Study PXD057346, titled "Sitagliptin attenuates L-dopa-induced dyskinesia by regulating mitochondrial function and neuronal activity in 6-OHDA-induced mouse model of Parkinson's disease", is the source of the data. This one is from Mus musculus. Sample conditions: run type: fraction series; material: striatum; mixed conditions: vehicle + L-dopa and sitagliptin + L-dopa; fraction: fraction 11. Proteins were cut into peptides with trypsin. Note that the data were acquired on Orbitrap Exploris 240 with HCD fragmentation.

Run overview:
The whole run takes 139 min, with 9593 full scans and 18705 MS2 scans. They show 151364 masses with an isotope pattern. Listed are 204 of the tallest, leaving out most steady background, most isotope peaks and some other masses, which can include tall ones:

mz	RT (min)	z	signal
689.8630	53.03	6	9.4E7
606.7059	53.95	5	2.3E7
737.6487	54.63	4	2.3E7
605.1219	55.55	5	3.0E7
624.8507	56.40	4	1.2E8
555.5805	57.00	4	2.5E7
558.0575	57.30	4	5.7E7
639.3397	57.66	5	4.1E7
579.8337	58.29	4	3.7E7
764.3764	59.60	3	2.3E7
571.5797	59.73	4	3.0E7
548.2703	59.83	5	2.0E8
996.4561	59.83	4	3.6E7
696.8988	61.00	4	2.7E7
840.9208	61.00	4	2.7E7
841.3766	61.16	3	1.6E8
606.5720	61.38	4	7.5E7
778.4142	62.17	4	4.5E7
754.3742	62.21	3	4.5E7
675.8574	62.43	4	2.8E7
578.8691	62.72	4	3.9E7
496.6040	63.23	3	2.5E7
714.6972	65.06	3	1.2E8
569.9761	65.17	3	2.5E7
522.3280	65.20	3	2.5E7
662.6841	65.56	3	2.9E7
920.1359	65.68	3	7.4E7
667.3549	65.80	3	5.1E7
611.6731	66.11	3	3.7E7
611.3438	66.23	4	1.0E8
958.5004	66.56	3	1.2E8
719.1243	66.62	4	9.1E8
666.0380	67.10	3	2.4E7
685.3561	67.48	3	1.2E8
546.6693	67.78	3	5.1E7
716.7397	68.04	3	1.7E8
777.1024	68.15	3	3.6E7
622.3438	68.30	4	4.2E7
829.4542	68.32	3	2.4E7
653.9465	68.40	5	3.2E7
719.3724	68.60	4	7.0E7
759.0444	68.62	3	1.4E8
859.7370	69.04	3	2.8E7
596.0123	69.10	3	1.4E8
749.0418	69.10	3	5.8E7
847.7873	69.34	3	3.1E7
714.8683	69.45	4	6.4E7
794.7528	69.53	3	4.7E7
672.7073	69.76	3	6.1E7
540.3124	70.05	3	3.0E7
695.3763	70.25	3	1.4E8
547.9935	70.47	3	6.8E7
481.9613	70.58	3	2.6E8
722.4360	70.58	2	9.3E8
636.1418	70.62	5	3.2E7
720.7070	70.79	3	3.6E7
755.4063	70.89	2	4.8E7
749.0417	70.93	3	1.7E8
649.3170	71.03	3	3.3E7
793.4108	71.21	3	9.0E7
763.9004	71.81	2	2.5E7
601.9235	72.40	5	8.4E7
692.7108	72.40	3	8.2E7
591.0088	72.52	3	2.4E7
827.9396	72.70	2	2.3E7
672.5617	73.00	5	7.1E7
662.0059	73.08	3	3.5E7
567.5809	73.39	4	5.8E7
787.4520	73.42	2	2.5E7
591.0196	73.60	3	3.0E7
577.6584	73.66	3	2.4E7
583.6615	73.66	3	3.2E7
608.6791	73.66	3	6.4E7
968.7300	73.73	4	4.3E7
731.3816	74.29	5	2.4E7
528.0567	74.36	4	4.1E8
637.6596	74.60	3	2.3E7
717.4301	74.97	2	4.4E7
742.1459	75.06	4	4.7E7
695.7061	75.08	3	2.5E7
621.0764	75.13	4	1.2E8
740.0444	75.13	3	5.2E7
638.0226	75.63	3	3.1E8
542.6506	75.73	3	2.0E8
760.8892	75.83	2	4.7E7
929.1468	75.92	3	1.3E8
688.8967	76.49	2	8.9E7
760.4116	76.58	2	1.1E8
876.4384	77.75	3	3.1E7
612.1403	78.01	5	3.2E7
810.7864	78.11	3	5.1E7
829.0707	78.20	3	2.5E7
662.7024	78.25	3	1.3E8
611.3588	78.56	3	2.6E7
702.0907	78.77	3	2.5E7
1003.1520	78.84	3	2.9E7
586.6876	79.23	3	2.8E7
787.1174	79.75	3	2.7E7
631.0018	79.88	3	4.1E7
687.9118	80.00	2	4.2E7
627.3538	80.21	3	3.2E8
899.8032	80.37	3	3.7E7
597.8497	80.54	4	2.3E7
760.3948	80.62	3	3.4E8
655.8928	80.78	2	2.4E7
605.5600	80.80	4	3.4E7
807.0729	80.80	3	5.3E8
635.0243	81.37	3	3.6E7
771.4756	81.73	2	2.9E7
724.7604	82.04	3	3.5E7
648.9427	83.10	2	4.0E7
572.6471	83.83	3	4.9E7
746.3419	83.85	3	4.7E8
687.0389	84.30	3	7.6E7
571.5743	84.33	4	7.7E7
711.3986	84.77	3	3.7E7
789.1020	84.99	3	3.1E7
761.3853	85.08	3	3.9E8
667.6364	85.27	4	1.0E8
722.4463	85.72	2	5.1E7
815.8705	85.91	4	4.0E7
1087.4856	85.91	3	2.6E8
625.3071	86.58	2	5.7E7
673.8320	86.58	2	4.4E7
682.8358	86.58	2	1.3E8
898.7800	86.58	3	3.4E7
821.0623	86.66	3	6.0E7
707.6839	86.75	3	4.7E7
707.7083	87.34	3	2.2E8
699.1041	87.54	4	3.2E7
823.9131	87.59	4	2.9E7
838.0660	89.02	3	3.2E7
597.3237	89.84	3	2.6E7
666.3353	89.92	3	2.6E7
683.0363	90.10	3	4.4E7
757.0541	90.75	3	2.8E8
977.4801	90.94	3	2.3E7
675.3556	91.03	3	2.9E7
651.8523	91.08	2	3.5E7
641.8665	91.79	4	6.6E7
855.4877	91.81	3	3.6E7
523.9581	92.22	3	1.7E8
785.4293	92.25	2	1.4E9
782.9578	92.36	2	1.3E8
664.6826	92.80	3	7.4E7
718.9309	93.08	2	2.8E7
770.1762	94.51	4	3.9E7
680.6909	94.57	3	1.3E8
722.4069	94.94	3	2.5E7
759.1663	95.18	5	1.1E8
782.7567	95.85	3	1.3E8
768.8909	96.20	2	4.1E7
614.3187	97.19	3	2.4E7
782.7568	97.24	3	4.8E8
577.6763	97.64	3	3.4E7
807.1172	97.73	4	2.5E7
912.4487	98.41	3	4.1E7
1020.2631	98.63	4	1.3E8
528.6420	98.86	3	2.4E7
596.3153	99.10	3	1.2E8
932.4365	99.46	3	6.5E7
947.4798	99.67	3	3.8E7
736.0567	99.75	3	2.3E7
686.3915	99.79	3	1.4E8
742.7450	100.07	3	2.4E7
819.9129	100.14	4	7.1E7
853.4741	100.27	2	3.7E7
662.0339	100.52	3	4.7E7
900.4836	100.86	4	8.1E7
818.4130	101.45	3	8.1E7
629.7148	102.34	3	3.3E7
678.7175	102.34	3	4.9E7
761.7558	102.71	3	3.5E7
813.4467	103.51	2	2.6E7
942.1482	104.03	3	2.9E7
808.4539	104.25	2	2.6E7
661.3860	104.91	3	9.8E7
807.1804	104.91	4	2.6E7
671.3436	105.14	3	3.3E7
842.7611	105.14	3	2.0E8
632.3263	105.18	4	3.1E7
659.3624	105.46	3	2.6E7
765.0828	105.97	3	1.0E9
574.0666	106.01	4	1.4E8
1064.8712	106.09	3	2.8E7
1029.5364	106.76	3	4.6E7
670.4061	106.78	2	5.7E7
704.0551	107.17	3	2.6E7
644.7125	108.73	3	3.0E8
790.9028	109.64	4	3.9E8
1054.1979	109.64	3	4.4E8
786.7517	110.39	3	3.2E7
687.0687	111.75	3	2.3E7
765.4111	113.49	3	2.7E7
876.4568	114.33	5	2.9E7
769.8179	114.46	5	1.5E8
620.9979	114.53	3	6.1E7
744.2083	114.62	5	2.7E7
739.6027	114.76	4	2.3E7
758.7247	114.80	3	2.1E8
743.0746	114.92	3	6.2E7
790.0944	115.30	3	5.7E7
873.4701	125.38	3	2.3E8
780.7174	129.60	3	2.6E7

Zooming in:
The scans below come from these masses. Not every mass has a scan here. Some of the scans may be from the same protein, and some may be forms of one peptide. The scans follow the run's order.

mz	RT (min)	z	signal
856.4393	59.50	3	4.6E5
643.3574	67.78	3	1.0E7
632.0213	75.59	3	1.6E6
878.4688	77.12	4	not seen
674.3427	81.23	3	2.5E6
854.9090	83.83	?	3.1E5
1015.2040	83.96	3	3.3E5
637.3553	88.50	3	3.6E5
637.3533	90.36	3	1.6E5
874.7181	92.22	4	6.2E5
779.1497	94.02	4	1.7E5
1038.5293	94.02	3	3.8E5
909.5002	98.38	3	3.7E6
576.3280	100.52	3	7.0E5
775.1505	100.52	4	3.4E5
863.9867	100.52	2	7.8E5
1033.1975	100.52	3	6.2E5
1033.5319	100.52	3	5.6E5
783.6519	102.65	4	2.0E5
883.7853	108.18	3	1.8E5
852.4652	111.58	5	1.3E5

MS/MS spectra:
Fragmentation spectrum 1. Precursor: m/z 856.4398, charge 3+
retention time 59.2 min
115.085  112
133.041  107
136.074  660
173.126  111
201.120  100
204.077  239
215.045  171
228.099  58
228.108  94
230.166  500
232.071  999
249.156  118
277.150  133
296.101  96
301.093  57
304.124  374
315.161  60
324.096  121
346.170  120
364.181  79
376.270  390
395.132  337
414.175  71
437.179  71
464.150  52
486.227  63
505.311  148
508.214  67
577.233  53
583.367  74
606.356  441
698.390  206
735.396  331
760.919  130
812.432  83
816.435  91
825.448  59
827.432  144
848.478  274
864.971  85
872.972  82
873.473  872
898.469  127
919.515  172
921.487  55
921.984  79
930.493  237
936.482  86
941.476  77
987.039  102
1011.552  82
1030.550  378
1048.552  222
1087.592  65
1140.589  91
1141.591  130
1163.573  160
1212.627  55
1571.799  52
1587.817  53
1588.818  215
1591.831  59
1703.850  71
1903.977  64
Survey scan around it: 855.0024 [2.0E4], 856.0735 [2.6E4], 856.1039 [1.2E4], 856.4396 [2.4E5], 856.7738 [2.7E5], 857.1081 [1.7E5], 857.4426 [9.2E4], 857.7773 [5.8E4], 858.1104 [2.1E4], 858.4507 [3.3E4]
Fragment ions:
y1 +K[TMT6plex]: 376.270
y2 +E: 505.311
y3 +T: 606.356
y4 +E: 735.396
y5 +L: 848.478
y6 +A: 919.515
y7 +E: 1048.552
y8 +D: 1163.573
y9^2 +K[TMT6plex]: 760.919
y11^2 +PQ: 873.473
y12^2 +N: 930.493
y13^2 +I: 987.039
y14^2 +S: 1030.550
b2 +AC[Carbamidomethyl]: 232.071
b3 +Y: 395.132
b4 +L: 508.214
y10-NH3^2: 816.435
y12-H2O^2: 921.487
y12-NH3^2: 921.984
b5-H2O: 577.233
a2: 204.077
internal LS-CO: 173.126
internal LS: 201.120
internal YL-CO: 249.156
internal YL: 277.150
internal C[Carbamidomethyl]Y-CO: 296.101
internal SIN: 315.161
internal C[Carbamidomethyl]Y: 324.096
internal YLS-H2O: 346.170
internal YLS: 364.181
internal C[Carbamidomethyl]YL: 437.179
internal PQK[TMT6plex]: 583.367
internal PQK[TMT6plex]D: 698.390
internal PQK[TMT6plex]DE: 827.432
internal PQK[TMT6plex]DEA: 898.469
immonium C(cam): 133.041
immonium Y: 136.074
intact tag: 230.166
Leading candidate: AC[Carbamidomethyl]YLSINPQK[TMT6plex]DEALETEK[TMT6plex]
Confidence: near certain
Close rivals: none in contention

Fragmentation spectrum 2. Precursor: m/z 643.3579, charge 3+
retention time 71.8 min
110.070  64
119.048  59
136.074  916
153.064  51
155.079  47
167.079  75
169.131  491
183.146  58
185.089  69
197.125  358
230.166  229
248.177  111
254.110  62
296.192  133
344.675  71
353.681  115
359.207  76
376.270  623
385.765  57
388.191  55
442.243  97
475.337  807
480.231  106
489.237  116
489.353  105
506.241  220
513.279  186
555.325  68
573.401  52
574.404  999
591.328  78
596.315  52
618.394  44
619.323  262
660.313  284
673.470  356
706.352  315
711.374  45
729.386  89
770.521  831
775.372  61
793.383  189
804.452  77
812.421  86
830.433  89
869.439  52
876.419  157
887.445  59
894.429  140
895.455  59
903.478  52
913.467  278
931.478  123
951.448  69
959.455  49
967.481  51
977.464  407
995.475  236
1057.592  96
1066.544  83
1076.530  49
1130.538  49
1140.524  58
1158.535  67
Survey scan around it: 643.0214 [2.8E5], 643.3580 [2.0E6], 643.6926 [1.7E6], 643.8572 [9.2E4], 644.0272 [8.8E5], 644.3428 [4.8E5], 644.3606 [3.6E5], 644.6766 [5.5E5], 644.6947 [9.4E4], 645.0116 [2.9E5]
Fragment ions:
y1 +K[TMT6plex]: 376.270
y2 +V: 475.337
y3 +V: 574.404
y4 +V: 673.470
y5 +P: 770.521
y5^2: 385.765
b1 +[TMT6plex]-E: 359.207
b2 +M[Oxidation]: 506.241
b3 +L: 619.323
b4 +S: 706.352
b5 +S: 793.383
b6 +T: 894.429
b7 +T: 995.475
b8 +Y: 1158.535
b2-CH4SO: 442.243
b3-CH4SO: 555.325
b5-CH4SO: 729.386
b5-H2O: 775.372
b6-CH4SO: 830.433
b6-H2O: 876.419
b7-CH4SO: 931.478
b7-H2O: 977.464
b8-H2O: 1140.524
a3: 591.328
a7: 967.481
a8: 1130.538
internal PV-CO: 169.131
internal PV: 197.125
internal PVV: 296.192
immonium Y: 136.074
intact tag: 230.166
Leading candidate: [TMT6plex]-EM[Oxidation]LSSTTYPVVVK[TMT6plex]
Confidence: near certain
Close rivals: none in contention

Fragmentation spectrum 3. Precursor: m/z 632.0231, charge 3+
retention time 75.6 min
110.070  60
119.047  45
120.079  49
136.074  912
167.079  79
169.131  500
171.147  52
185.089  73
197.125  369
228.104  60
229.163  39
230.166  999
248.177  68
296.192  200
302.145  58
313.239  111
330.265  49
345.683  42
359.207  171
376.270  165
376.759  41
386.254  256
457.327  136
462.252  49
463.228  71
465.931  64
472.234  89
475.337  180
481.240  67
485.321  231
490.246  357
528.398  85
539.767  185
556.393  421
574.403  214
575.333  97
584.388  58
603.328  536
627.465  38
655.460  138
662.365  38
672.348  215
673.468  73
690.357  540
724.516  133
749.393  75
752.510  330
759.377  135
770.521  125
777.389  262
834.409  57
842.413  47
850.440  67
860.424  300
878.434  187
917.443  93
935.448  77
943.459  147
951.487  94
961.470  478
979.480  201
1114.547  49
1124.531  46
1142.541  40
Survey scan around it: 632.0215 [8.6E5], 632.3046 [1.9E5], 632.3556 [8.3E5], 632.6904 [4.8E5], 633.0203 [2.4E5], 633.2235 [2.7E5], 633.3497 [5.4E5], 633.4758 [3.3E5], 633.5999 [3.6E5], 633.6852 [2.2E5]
Fragment ions: none
Leading candidate: unknown

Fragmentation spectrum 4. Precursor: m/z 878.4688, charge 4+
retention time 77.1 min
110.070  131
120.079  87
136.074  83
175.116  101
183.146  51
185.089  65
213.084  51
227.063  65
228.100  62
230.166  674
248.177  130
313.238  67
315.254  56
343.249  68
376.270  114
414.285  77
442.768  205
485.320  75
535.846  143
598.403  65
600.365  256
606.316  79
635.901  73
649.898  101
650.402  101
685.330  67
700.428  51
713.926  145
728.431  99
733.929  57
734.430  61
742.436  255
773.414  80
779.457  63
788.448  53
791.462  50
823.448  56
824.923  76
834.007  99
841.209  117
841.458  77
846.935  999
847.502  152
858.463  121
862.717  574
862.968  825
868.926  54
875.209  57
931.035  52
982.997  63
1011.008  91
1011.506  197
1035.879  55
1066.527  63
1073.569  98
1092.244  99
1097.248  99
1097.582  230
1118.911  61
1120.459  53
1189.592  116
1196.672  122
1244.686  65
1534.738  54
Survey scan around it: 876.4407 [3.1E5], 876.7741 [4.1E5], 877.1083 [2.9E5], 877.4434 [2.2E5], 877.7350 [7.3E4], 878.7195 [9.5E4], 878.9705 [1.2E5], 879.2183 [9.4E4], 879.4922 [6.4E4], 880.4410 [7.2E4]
Fragment ions:
y1 +R: 175.116
y7: 728.431
y8^2 +R: 442.768
b1 +[TMT6plex]-L: 343.249
b2 +A: 414.285
b3 +A: 485.320
b4 +L: 598.403
b6^2 +K[TMT6plex]D: 535.846
b7^2 +E: 600.365
b8^2 +V: 649.898
b9^2 +Q: 713.926
b10^2 +G: 742.436
b12^2 +PI: 847.502
b10-NH3^2: 733.929
b14-NH3^2: 931.035
a1: 315.254
intact tag: 230.166
b8^2 M+1: 650.402
b10-NH3^2 M+1: 734.430
Leading candidate: [TMT6plex]-LAALK[TMT6plex]DEVQGPIPSTQEM[Oxidation]EDRLAALQGR
Confidence: very likely
Close rivals: none in contention

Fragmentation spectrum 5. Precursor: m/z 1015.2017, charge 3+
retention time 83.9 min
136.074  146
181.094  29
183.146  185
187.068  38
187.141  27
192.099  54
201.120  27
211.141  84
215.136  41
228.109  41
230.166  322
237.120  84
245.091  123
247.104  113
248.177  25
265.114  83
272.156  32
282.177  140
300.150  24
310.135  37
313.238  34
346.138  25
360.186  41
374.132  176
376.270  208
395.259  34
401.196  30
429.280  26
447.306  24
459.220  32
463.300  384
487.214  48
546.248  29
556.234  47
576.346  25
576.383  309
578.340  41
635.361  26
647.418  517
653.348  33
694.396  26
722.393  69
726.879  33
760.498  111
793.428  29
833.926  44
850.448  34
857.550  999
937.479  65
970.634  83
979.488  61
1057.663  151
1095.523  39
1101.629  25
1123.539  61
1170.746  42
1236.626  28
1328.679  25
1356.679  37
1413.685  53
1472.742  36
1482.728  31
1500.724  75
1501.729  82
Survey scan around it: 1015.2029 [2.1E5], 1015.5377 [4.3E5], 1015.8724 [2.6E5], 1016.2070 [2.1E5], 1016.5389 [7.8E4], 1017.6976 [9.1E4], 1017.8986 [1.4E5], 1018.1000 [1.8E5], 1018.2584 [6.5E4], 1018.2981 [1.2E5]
Fragment ions:
y1 +K[TMT6plex]: 376.270
y2 +S: 463.300
y3 +L: 576.383
y4 +A: 647.418
y5 +I: 760.498
y6 +P: 857.550
y6^2: 429.280
y7 +L: 970.634
y8 +S: 1057.663
y9 +I: 1170.746
b2 +YT: 265.114
b10: 1356.679
b11 +G: 1413.685
b12 +S: 1500.724
b2-H2O: 247.104
b3-H2O: 360.186
b5-H2O: 546.248
b12-H2O: 1482.728
a2: 237.120
a10: 1328.679
a12: 1472.742
internal LP-CO: 183.146
internal GE: 187.068
internal TL-CO: 187.141
internal IS: 201.120
internal LP: 211.141
internal TL: 215.136
internal PM[Oxidation]: 245.091
internal TLG: 272.156
internal PIA: 282.177
internal LGE: 300.150
internal PM[Oxidation]E: 374.132
internal LPIA: 395.259
internal TLGE: 401.196
internal PM[Oxidation]EI: 487.214
internal GYK[TMT6plex]: 578.340
internal GYK[TMT6plex]G: 635.361
immonium Y: 136.074
intact tag: 230.166
b12 M+1: 1501.729
Leading candidate: YTLGESQGYK[TMT6plex]GSPM[Oxidation]EISLPIALSK[TMT6plex]
Confidence: near certain
Close rivals: none in contention

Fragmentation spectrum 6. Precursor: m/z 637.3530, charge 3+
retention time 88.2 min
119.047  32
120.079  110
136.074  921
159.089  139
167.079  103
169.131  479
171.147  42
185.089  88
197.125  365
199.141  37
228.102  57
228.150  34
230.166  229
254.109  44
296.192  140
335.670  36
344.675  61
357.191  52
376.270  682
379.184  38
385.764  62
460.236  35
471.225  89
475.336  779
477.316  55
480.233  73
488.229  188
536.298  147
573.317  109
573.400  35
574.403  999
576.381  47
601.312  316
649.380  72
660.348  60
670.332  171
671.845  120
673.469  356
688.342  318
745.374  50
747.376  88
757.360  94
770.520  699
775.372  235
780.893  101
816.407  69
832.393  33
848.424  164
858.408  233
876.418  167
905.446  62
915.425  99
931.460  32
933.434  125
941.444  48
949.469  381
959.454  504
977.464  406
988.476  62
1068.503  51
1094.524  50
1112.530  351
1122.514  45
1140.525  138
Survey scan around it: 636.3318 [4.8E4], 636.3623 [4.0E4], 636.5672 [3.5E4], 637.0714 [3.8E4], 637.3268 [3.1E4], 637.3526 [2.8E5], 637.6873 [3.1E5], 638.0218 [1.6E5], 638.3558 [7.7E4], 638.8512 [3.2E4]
Relative to scan 2, the neutral mass is about 18.01 Da lighter. The peaks in common include scan 2's y1, y2, y3, y4, y5 and y5^2. Moved by the same mass: scan 2's b2 to 488.229, b3 to 601.312, b4 to 688.342, b5 to 775.372, b6 to 876.418.
Fragment ions:
y1 +K[TMT6plex]: 376.270
y2 +V: 475.336
y3 +V: 574.403
y4 +V: 673.469
y5 +P: 770.520
y5^2: 385.764
b2 +[TMT6plex]-E[Dehydrated]M[Oxidation]: 488.229
b3 +L: 601.312
b4 +S: 688.342
b5 +S: 775.372
b6 +T: 876.418
b7 +T: 977.464
b8 +Y: 1140.525
b4-H2O: 670.332
b5-H2O: 757.360
b6-H2O: 858.408
b7-H2O: 959.454
b8-H2O: 1122.514
a2: 460.236
a3: 573.317
a4: 660.348
a5: 747.376
a6: 848.424
a7: 949.469
a8: 1112.530
internal PV-CO: 169.131
internal VV-CO: 171.147
internal PV: 197.125
internal VV: 199.141
internal PVV: 296.192
immonium Y: 136.074
intact tag: 230.166
Leading candidate: [TMT6plex]-E[Dehydrated]M[Oxidation]LSSTTYPVVVK[TMT6plex]
Confidence: very likely
Close rivals: none in contention

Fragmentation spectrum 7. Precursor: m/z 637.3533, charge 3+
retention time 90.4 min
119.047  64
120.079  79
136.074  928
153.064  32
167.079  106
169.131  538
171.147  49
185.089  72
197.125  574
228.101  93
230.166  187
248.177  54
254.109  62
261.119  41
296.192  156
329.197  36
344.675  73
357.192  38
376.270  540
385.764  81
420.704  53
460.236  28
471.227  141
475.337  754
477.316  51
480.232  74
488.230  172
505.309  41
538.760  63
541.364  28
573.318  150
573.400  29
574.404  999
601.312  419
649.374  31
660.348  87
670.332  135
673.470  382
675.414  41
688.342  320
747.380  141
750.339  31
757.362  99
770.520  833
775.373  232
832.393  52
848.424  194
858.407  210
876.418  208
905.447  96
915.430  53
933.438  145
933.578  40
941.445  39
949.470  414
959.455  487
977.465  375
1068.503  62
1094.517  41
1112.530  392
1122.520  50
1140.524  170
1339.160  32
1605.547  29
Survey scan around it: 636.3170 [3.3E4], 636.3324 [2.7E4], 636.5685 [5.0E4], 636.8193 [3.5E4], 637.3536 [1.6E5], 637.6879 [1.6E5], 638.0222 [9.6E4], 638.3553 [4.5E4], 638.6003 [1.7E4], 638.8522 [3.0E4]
The same precursor as scan 6, but 2 min later. Recurring here: scan 6's b7, b8, y1, y2, y3, y4, y5 and y5^2.
Fragment ions:
y1 +K[TMT6plex]: 376.270
y2 +V: 475.337
y3 +V: 574.404
y4 +V: 673.470
y5 +P: 770.520
y5^2: 385.764
y6 +Y: 933.578
b2 +[TMT6plex]-E[Dehydrated]M[Oxidation]: 488.230
b3 +L: 601.312
b4 +S: 688.342
b5 +S: 775.373
b6 +T: 876.418
b7 +T: 977.465
b8 +Y: 1140.524
b4-H2O: 670.332
b5-H2O: 757.362
b6-H2O: 858.407
b7-H2O: 959.455
b8-H2O: 1122.520
a2: 460.236
a3: 573.318
a4: 660.348
a5: 747.380
a6: 848.424
a7: 949.470
a8: 1112.530
internal PV-CO: 169.131
internal PV: 197.125
internal YP: 261.119
internal PVV: 296.192
immonium Y: 136.074
intact tag: 230.166
Leading candidate: [TMT6plex]-E[Dehydrated]M[Oxidation]LSSTTYPVVVK[TMT6plex]
Confidence: very likely
Close rivals: none in contention

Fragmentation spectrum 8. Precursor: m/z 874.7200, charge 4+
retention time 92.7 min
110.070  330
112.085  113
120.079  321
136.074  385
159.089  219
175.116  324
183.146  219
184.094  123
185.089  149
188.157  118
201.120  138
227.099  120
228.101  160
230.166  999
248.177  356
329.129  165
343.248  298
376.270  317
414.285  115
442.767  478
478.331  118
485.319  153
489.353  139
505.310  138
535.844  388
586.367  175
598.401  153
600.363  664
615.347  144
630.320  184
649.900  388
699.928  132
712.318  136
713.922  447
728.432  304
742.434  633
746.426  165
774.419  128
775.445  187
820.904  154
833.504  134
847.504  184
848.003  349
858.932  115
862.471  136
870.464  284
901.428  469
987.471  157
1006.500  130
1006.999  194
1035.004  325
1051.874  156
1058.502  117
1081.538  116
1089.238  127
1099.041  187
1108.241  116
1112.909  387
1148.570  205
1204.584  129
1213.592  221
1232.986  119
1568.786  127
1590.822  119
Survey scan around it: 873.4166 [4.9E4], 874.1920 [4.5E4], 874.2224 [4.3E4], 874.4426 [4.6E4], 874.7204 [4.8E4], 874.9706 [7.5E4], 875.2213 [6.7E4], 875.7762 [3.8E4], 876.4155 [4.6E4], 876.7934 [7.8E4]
Fragment ions:
y1 +R: 175.116
y6: 615.347
y7 +L: 728.432
y8^2 +R: 442.767
y11^2 +MED: 630.320
y16^2: 901.428
y18^2 +PI: 1006.500
y19^2 +G: 1035.004
y20^2 +Q: 1099.041
y21^2 +V: 1148.570
b1 +[TMT6plex]-L: 343.248
b2 +A: 414.285
b3 +A: 485.319
b4 +L: 598.401
b5^2 +K[TMT6plex]: 478.331
b6^2 +D: 535.844
b7^2 +E: 600.363
b8^2 +V: 649.900
b9^2 +Q: 713.922
b10^2 +G: 742.434
b12^2 +PI: 847.504
y22-NH3^2: 1204.584
internal LK[TMT6plex]D: 586.367
immonium R-NH3: 112.085
intact tag: 230.166
b12^2 M+1: 848.003
y18^2 M+1: 1006.999
Leading candidate: [TMT6plex]-LAALK[TMT6plex]DEVQGPIPSTQEMEDRLAALQGR as its M+1 isotope
Confidence: near certain
Close rivals: none in contention

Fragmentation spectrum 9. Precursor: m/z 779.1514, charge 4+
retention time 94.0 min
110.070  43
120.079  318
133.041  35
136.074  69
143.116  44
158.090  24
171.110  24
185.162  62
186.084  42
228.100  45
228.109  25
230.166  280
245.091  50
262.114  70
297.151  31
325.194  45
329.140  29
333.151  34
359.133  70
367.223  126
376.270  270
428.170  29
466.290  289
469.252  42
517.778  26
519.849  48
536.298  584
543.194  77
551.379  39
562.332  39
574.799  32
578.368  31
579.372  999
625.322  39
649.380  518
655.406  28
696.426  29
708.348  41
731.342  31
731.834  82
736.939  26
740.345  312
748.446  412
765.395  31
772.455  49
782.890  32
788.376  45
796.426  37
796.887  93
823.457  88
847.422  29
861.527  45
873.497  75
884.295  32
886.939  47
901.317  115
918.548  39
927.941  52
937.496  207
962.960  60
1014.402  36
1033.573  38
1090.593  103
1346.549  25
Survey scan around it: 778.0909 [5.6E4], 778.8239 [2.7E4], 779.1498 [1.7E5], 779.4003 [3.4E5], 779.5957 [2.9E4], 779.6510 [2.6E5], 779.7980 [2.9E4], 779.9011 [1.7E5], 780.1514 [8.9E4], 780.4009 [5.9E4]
Fragment ions:
y1 +K[TMT6plex]: 376.270
y2 +C[Carbamidomethyl]: 536.298
y3 +L: 649.380
y3^2: 325.194
y4 +V: 748.446
y5 +I: 861.527
y6 +G: 918.548
y7 +D: 1033.573
y8 +G: 1090.593
b1 +[TMT6plex]-H: 367.223
b2 +V: 466.290
b3 +I: 579.372
b5 +PM[Oxidation]: 823.457
b6 +N: 937.496
b6^2: 469.252
b7^2 +P: 517.778
b8^2 +N: 574.799
b9^2 +T: 625.322
b11^2 +DD: 740.345
b12^2 +L: 796.887
b15^2 +FNA: 962.960
b6-CH4SO: 873.497
b11-H2O^2: 731.342
b11-NH3^2: 731.834
b12-NH3^2: 788.376
a3: 551.379
internal AV-CO: 143.116
internal NA-CO: 158.090
internal AV: 171.110
internal NA: 186.084
internal PM[Oxidation]: 245.091
internal FN: 262.114
internal VGDG: 329.140
internal FNA: 333.151
internal PM[Oxidation]N: 359.133
internal PNTD: 428.170
internal PNTDD: 543.194
immonium H: 110.070
immonium F: 120.079
immonium C(cam): 133.041
intact tag: 230.166
Leading candidate: [TMT6plex]-HVIPM[Oxidation]NPNTDDLFNAVGDGIVLC[Carbamidomethyl]K[TMT6plex]
Confidence: near certain
Close rivals: none in contention

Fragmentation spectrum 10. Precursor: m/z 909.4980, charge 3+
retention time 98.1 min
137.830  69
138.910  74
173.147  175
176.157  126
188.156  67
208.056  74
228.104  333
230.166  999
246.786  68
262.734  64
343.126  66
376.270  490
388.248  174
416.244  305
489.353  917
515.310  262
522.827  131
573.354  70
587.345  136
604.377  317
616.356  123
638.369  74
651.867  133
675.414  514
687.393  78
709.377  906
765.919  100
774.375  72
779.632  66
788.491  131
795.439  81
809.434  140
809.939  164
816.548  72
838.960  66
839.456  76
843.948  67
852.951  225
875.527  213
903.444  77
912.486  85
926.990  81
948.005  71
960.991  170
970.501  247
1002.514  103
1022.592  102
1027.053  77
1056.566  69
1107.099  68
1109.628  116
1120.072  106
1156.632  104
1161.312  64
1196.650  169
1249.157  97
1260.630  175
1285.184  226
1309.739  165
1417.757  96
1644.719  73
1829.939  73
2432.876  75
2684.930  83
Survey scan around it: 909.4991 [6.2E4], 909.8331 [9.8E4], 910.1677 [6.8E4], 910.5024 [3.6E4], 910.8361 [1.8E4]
Fragment ions:
y1 +K[TMT6plex]: 376.270
y2 +L: 489.353
y3 +D: 604.377
y4 +A: 675.414
y5 +I: 788.491
y6 +S: 875.527
y7 +F: 1022.592
y8 +S: 1109.628
y9 +S: 1196.650
y10 +L: 1309.739
b1 +[TMT6plex]-W: 416.244
b2 +V: 515.310
b3 +T: 616.356
b4 +A: 687.393
b5^2 +K[TMT6plex]: 522.827
b6^2 +E: 587.345
b7^2 +E: 651.867
b8 +D: 1417.757
b8^2: 709.377
b9^2 +L: 765.919
b10^2 +S: 809.434
b11^2 +S: 852.951
b11-H2O^2: 843.948
b13-H2O^2: 960.991
a1: 388.248
intact tag: 230.166
b10^2 M+1: 809.939
Leading candidate: [TMT6plex]-WVTAK[TMT6plex]EEDLSSFSIADLK[TMT6plex]
Confidence: near certain
Close rivals: none in contention

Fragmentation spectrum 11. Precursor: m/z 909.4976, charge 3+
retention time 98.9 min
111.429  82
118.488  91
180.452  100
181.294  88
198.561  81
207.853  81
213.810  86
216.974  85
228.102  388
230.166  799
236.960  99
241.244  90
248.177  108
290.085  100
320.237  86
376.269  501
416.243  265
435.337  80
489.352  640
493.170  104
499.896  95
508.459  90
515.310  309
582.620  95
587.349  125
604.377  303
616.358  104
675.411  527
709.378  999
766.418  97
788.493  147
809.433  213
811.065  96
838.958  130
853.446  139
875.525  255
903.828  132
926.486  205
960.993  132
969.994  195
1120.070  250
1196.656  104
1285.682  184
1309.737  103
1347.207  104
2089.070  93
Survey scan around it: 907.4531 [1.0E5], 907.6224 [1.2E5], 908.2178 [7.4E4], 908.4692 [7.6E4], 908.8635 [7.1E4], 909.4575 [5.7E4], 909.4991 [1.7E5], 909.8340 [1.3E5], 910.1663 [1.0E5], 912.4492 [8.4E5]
Same precursor as scan 10. Recurring here: that scan's y1, y2, y3, y4, y5, y6, y9 and y10.
Fragment ions:
y1 +K[TMT6plex]: 376.269
y2 +L: 489.352
y3 +D: 604.377
y4 +A: 675.411
y5 +I: 788.493
y6 +S: 875.525
y9 +SSF: 1196.656
y10 +L: 1309.737
b1 +[TMT6plex]-W: 416.243
b2 +V: 515.310
b3 +T: 616.358
b6^2 +AK[TMT6plex]E: 587.349
b8^2 +ED: 709.378
b10^2 +LS: 809.433
b12^2 +SF: 926.486
b13^2 +S: 969.994
b13-H2O^2: 960.993
parent-NH3^3: 903.828
intact tag: 230.166
Leading candidate: [TMT6plex]-WVTAK[TMT6plex]EEDLSSFSIADLK[TMT6plex]
Confidence: near certain
Close rivals: none in contention

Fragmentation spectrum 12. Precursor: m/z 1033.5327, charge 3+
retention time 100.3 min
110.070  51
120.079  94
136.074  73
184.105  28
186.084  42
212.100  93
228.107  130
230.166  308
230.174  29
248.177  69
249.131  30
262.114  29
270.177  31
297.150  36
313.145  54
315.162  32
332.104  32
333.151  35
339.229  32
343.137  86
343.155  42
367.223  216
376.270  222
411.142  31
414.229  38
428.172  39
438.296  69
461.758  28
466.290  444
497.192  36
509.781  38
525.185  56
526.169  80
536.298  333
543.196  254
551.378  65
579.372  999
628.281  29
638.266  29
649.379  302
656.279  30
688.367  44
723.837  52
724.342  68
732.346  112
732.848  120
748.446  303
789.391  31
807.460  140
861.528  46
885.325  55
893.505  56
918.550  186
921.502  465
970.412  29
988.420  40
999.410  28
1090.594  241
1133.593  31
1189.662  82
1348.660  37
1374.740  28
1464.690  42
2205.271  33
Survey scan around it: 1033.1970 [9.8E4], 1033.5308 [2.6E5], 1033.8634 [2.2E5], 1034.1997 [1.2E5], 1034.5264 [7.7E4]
Fragment ions:
y1 +K[TMT6plex]: 376.270
y2 +C[Carbamidomethyl]: 536.298
y3 +L: 649.379
y4 +V: 748.446
y5 +I: 861.528
y6 +G: 918.550
y8 +GD: 1090.594
y9 +V: 1189.662
y11 +NA: 1374.740
b1 +[TMT6plex]-H: 367.223
b2 +V: 466.290
b3 +I: 579.372
b5 +PM: 807.460
b6 +N: 921.502
b7^2 +P: 509.781
b10 +NTD: 1348.660
b11^2 +D: 732.346
b11-NH3^2: 723.837
a1: 339.229
a2: 438.296
a3: 551.378
a6: 893.505
internal NP-CO: 184.105
internal NA: 186.084
internal NP: 212.100
internal FN: 262.114
internal GIV: 270.177
internal PNT: 313.145
internal TDD: 332.104
internal FNA: 333.151
internal PMN: 343.137
internal AVGD: 343.155
internal PNTD: 428.172
internal PNTDD: 543.196
internal PNTDDL: 656.279
immonium H: 110.070
immonium F: 120.079
intact tag: 230.166
b11-NH3^2 M+1: 724.342
b11^2 M+1: 732.848
Leading candidate: [TMT6plex]-HVIPMNPNTDDLFNAVGDGIVLC[Carbamidomethyl]K[TMT6plex] as its M+1 isotope
Confidence: likely
Close rivals: [TMT6plex]-HVIPMNPN[Deamidated]TDDLFNAVGDGIVLC[Carbamidomethyl]K[TMT6plex] (long shot)
Deamidation and a 13C precursor both add about 1 Da.

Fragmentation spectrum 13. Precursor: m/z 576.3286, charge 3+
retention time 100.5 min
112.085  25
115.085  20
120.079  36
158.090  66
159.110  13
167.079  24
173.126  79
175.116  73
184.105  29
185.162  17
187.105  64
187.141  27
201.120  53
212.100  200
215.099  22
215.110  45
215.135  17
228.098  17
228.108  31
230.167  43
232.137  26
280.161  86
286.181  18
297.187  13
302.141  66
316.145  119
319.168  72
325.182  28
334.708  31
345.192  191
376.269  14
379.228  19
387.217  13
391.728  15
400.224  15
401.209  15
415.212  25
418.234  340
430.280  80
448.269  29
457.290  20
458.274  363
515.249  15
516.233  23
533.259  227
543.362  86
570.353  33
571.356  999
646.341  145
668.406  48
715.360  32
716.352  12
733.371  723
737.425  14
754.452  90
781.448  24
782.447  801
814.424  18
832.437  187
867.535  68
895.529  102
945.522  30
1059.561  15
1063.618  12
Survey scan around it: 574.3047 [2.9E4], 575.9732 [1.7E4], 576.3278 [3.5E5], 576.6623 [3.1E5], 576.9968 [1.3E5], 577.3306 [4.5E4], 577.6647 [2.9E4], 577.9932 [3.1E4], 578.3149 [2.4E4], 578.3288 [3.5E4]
Fragment ions:
y1 +R: 175.116
y2 +G: 232.137
y3 +S: 319.168
y4 +V: 418.234
y5 +D: 533.259
y6 +L: 646.341
y7 +S: 733.371
y8 +V: 832.437
y9 +L: 945.522
y10 +N: 1059.561
b1 +[TMT6plex]-D: 345.192
b2 +I: 458.274
b3 +L: 571.356
b4 +P: 668.406
b5 +N: 782.447
b6 +L: 895.529
y1-NH3: 158.090
y2-NH3: 215.110
y3-NH3: 302.141
y4-H2O: 400.224
y4-NH3: 401.209
y5-H2O: 515.249
y5-NH3: 516.233
y7-H2O: 715.360
y7-NH3: 716.352
y8-H2O: 814.424
b8-H2O: 1063.618
a2: 430.280
a3: 543.362
a5: 754.452
a6: 867.535
internal VS-CO: 159.110
internal SL-CO: 173.126
internal PN-CO: 184.105
internal VS: 187.105
internal SL: 201.120
internal PN: 212.100
internal DV: 215.099
internal SLD: 316.145
internal LPN: 325.182
internal VSLD: 415.212
immonium R-NH3: 112.085
intact tag: 230.167
Leading candidate: [TMT6plex]-DILPNLVSLDVSGR
Confidence: near certain
Close rivals: none in contention

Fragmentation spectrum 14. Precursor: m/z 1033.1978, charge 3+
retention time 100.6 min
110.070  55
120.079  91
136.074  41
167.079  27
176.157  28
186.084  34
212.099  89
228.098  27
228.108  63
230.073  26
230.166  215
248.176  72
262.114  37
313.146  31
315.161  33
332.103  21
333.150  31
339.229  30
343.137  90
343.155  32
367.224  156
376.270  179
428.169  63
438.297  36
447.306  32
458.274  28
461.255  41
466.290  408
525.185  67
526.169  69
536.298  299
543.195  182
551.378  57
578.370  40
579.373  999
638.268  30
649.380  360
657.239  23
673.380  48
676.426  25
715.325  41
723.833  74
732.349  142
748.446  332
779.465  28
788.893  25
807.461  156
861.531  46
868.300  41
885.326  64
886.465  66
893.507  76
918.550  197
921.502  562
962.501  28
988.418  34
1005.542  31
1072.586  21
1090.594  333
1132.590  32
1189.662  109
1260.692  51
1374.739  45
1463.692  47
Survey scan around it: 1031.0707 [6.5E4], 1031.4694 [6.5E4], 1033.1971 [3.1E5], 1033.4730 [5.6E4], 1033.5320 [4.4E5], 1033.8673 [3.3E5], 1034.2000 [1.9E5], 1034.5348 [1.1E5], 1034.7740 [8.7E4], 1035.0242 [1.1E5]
Compared with scan 9, the neutral mass is about 16.00 Da lighter. Recurring here: scan 9's b3, y1, y2, y3, y4, y5, y6 and y8. Shifted by that mass, divided by the ion's charge: scan 9's b5 to 807.461, b6 to 921.502, b6^2 to 461.255, b11^2 to 732.349, b12^2 to 788.893.
Fragment ions:
y1 +K[TMT6plex]: 376.270
y2 +C[Carbamidomethyl]: 536.298
y3 +L: 649.380
y4 +V: 748.446
y5 +I: 861.531
y6 +G: 918.550
y8 +GD: 1090.594
y9 +V: 1189.662
y10 +A: 1260.692
y11 +N: 1374.739
b1 +[TMT6plex]-H: 367.224
b2 +V: 466.290
b3 +I: 579.373
b4 +P: 676.426
b5 +M: 807.461
b6 +N: 921.502
b6^2: 461.255
b8 +PN: 1132.590
b11 +TDD: 1463.692
b11^2: 732.349
b12^2 +L: 788.893
y8-H2O: 1072.586
b11-NH3^2: 723.833
a1: 339.229
a2: 438.297
a3: 551.378
a5: 779.465
a6: 893.507
internal NA: 186.084
internal NP: 212.099
internal GDG: 230.073
internal FN: 262.114
internal PNT: 313.146
internal TDD: 332.103
internal FNA: 333.150
internal PMN: 343.137
internal AVGD: 343.155
internal PNTD: 428.169
internal PNTDD: 543.195
immonium H: 110.070
immonium F: 120.079
intact tag: 230.166
Leading candidate: [TMT6plex]-HVIPMNPNTDDLFNAVGDGIVLC[Carbamidomethyl]K[TMT6plex]
Confidence: near certain
Close rivals: none in contention

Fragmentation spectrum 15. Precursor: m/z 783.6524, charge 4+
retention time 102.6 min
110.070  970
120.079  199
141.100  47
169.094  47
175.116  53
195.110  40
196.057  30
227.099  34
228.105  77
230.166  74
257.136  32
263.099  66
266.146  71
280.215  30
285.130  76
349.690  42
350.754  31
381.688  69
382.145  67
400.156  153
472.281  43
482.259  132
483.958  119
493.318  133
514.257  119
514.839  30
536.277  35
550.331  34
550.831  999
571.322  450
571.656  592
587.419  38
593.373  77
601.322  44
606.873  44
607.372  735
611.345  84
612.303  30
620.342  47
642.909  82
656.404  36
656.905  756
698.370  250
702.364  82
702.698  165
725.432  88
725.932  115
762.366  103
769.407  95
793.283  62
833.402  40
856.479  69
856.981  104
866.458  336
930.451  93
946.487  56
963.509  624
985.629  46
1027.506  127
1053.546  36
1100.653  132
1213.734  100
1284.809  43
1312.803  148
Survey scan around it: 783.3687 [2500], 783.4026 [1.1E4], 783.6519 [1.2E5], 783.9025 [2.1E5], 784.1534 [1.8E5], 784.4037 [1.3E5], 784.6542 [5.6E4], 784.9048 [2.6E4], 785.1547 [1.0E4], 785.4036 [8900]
Fragment ions:
y1 +R: 175.116
y4 +TLM[Oxidation]: 536.277
y6 +PE: 762.366
y6^2: 381.688
y7 +A: 833.402
y8 +P: 930.451
y9 +P: 1027.506
y9^2: 514.257
b1 +[TMT6plex]-K[TMT6plex]: 587.419
b2^2 +L: 350.754
b5 +GID: 985.629
b5^2: 493.318
b6 +D: 1100.653
b6^2: 550.831
b7 +L: 1213.734
b7^2: 607.372
b8 +V: 1312.803
b8^2: 656.905
b9^2 +H: 725.432
b9^3: 483.958
b11^2 +FD: 856.479
b11^3: 571.322
b12^3 +F: 620.342
b14^3 +MD: 702.364
y4-CH4SO: 472.281
y5-CH4SO: 601.322
y6-CH4SO: 698.370
y6-CH4SO^2: 349.690
y7-CH4SO: 769.407
y8-CH4SO: 866.458
y9-CH4SO: 963.509
y9-CH4SO^2: 482.259
a8: 1284.809
internal PA-CO: 141.100
internal PA: 169.094
internal PP: 195.110
internal PE: 227.099
internal HF-CO: 257.136
internal FD: 263.099
internal PPA: 266.146
internal HF: 285.130
internal HFD: 400.156
immonium H: 110.070
immonium F: 120.079
intact tag: 230.166
b11^3 M+1: 571.656
b14^3 M+1: 702.698
b9^2 M+1: 725.932
b11^2 M+1: 856.981
Leading candidate: [TMT6plex]-K[TMT6plex]LGIDDLVHFDFMDPPAPETLM[Oxidation]R
Confidence: near certain
Close rivals: none in contention

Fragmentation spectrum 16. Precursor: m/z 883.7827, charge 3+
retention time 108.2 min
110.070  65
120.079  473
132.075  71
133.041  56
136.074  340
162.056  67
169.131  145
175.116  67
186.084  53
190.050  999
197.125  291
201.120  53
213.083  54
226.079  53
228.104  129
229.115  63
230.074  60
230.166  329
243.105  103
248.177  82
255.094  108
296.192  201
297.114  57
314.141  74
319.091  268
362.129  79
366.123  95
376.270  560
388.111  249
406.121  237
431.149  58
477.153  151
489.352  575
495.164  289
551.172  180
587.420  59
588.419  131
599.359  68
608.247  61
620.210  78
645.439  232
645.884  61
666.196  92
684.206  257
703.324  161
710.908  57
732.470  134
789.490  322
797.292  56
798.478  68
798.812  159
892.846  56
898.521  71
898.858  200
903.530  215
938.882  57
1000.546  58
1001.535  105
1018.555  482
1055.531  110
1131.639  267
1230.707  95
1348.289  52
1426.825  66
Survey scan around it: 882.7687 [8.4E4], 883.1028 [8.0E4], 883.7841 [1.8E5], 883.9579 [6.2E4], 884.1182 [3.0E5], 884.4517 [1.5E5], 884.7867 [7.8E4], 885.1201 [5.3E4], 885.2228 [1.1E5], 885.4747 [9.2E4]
Fragment ions:
y1 +K[TMT6plex]: 376.270
y2 +I: 489.352
y3 +V: 588.419
y4 +G: 645.439
y5 +S: 732.470
y6 +G: 789.490
y7 +N: 903.530
y8 +D: 1018.555
y9 +I: 1131.639
y10 +V: 1230.707
y12 +PV: 1426.825
b1 +[Acetyl]-M[Oxidation]: 190.050
b2 +E: 319.091
b3 +S: 406.121
b5 +YD: 684.206
b6 +I: 797.292
y8-H2O: 1000.546
y8-NH3: 1001.535
b2-CH4SO: 255.094
b3-H2O: 388.111
b4-H2O: 551.172
b5-CH4SO: 620.210
b5-H2O: 666.196
a1: 162.056
internal PV-CO: 169.131
internal AN: 186.084
internal PV: 197.125
internal DI-CO: 201.120
internal DI: 229.115
internal DN: 230.074
internal NQ: 243.105
internal PVV: 296.192
internal ANQ: 314.141
internal SYD: 366.123
internal ESYD: 495.164
immonium Y: 136.074
intact tag: 230.166
Leading candidate: [Acetyl]-M[Oxidation]ESYDIIANQPVVIDNGSGVIK[TMT6plex]
Confidence: near certain
Close rivals: none in contention

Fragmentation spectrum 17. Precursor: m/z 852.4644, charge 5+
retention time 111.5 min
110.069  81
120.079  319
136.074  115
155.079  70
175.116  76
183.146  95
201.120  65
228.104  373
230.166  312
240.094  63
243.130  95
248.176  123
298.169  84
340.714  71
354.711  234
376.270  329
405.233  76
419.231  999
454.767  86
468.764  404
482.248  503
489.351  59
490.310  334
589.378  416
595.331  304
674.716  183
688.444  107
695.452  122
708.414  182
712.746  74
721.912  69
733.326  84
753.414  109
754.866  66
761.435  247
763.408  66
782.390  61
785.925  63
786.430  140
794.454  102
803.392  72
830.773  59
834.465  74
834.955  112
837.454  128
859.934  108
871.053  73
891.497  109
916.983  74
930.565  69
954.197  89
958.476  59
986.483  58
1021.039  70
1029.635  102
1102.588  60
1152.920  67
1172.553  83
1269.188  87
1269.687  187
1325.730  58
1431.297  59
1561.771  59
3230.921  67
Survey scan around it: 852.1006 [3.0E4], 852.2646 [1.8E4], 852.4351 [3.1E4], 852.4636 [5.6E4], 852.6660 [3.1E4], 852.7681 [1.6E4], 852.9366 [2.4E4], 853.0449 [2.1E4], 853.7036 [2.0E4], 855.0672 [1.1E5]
Fragment ions:
y1 +K[TMT6plex]: 376.270
y2 +N: 490.310
y3 +V: 589.378
y4 +V: 688.444
y6 +EL: 930.565
y7 +V: 1029.635
y11^2: 871.053
y18^2: 1269.188
y19^2 +I: 1325.730
y21^3 +PL: 954.197
b2 +[TMT6plex]-DH: 482.248
b3 +I: 595.331
b3^2: 298.169
b4 +I: 708.414
b4^2: 354.711
b5 +E: 837.454
b5^2: 419.231
b6^2 +V: 468.764
b27^3: 1152.920
internal IE: 243.130
immonium H: 110.069
intact tag: 230.166
y18^2 M+1: 1269.687
Leading candidate: [TMT6plex]-DHIIEVVGSSMPLIGDHQDEDK[TMT6plex]QLIVELVVNK[TMT6plex] as its M+1 isotope
Confidence: very likely
Close rivals: none in contention

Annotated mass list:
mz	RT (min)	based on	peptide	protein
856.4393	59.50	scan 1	AC[Carbamidomethyl]YLSINPQK[TMT6plex]DEALETEK[TMT6plex]	Actr1b
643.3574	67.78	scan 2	[TMT6plex]-EM[Oxidation]LSSTTYPVVVK[TMT6plex]	Syn1
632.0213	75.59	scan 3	unknown	-
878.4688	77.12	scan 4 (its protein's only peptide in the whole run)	[TMT6plex]-LAALK[TMT6plex]DEVQGPIPSTQEM[Oxidation]EDRLAALQGR	Zfyve19 (rests on one peptide)
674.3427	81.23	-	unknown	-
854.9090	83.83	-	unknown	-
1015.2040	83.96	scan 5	YTLGESQGYK[TMT6plex]GSPM[Oxidation]EISLPIALSK[TMT6plex]	Lta4h
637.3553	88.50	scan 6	[TMT6plex]-E[Dehydrated]M[Oxidation]LSSTTYPVVVK[TMT6plex]	Syn1
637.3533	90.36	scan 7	[TMT6plex]-E[Dehydrated]M[Oxidation]LSSTTYPVVVK[TMT6plex]	Syn1
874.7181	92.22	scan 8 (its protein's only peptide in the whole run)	[TMT6plex]-LAALK[TMT6plex]DEVQGPIPSTQEMEDRLAALQGR as its M+1 isotope	Zfyve19 (rests on one peptide)
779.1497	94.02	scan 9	[TMT6plex]-HVIPM[Oxidation]NPNTDDLFNAVGDGIVLC[Carbamidomethyl]K[TMT6plex]	Lcp1
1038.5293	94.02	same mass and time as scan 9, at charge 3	[TMT6plex]-HVIPM[Oxidation]NPNTDDLFNAVGDGIVLC[Carbamidomethyl]K[TMT6plex]	Lcp1
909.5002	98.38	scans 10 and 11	[TMT6plex]-WVTAK[TMT6plex]EEDLSSFSIADLK[TMT6plex]	Lta4h
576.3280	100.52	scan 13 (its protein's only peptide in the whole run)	[TMT6plex]-DILPNLVSLDVSGR	Zyg11b (rests on one peptide)
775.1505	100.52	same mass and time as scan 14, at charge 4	[TMT6plex]-HVIPMNPNTDDLFNAVGDGIVLC[Carbamidomethyl]K[TMT6plex]	Lcp1
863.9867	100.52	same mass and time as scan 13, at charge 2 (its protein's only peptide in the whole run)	[TMT6plex]-DILPNLVSLDVSGR	Zyg11b (rests on one peptide)
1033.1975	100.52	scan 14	[TMT6plex]-HVIPMNPNTDDLFNAVGDGIVLC[Carbamidomethyl]K[TMT6plex]	Lcp1
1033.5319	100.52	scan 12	[TMT6plex]-HVIPMNPNTDDLFNAVGDGIVLC[Carbamidomethyl]K[TMT6plex] as its M+1 isotope (uncertain)	Lcp1
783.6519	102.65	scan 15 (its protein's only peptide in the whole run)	[TMT6plex]-K[TMT6plex]LGIDDLVHFDFMDPPAPETLM[Oxidation]R	Dhx15 (rests on one peptide)
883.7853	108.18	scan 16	[Acetyl]-M[Oxidation]ESYDIIANQPVVIDNGSGVIK[TMT6plex]	Actr1b
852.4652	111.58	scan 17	[TMT6plex]-DHIIEVVGSSMPLIGDHQDEDK[TMT6plex]QLIVELVVNK[TMT6plex] as its M+1 isotope	Syn1

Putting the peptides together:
- Scans 1 and 16: 2 peptides of Beta-centractin (Actr1b, Q8R5C5). These scans cover residues 1-22 and 221-238 of its 376 residues.
- Scans 2, 6, 7 and 17: 2 peptides of Synapsin-1 (Syn1, O88935). These scans cover residues 257-269 and 382-413 of its 706 residues.
- Scans 5, 10 and 11: 2 peptides of Leukotriene A-4 hydrolase (Lta4h, P24527). These scans cover residues 74-97 and 476-493 of its 611 residues.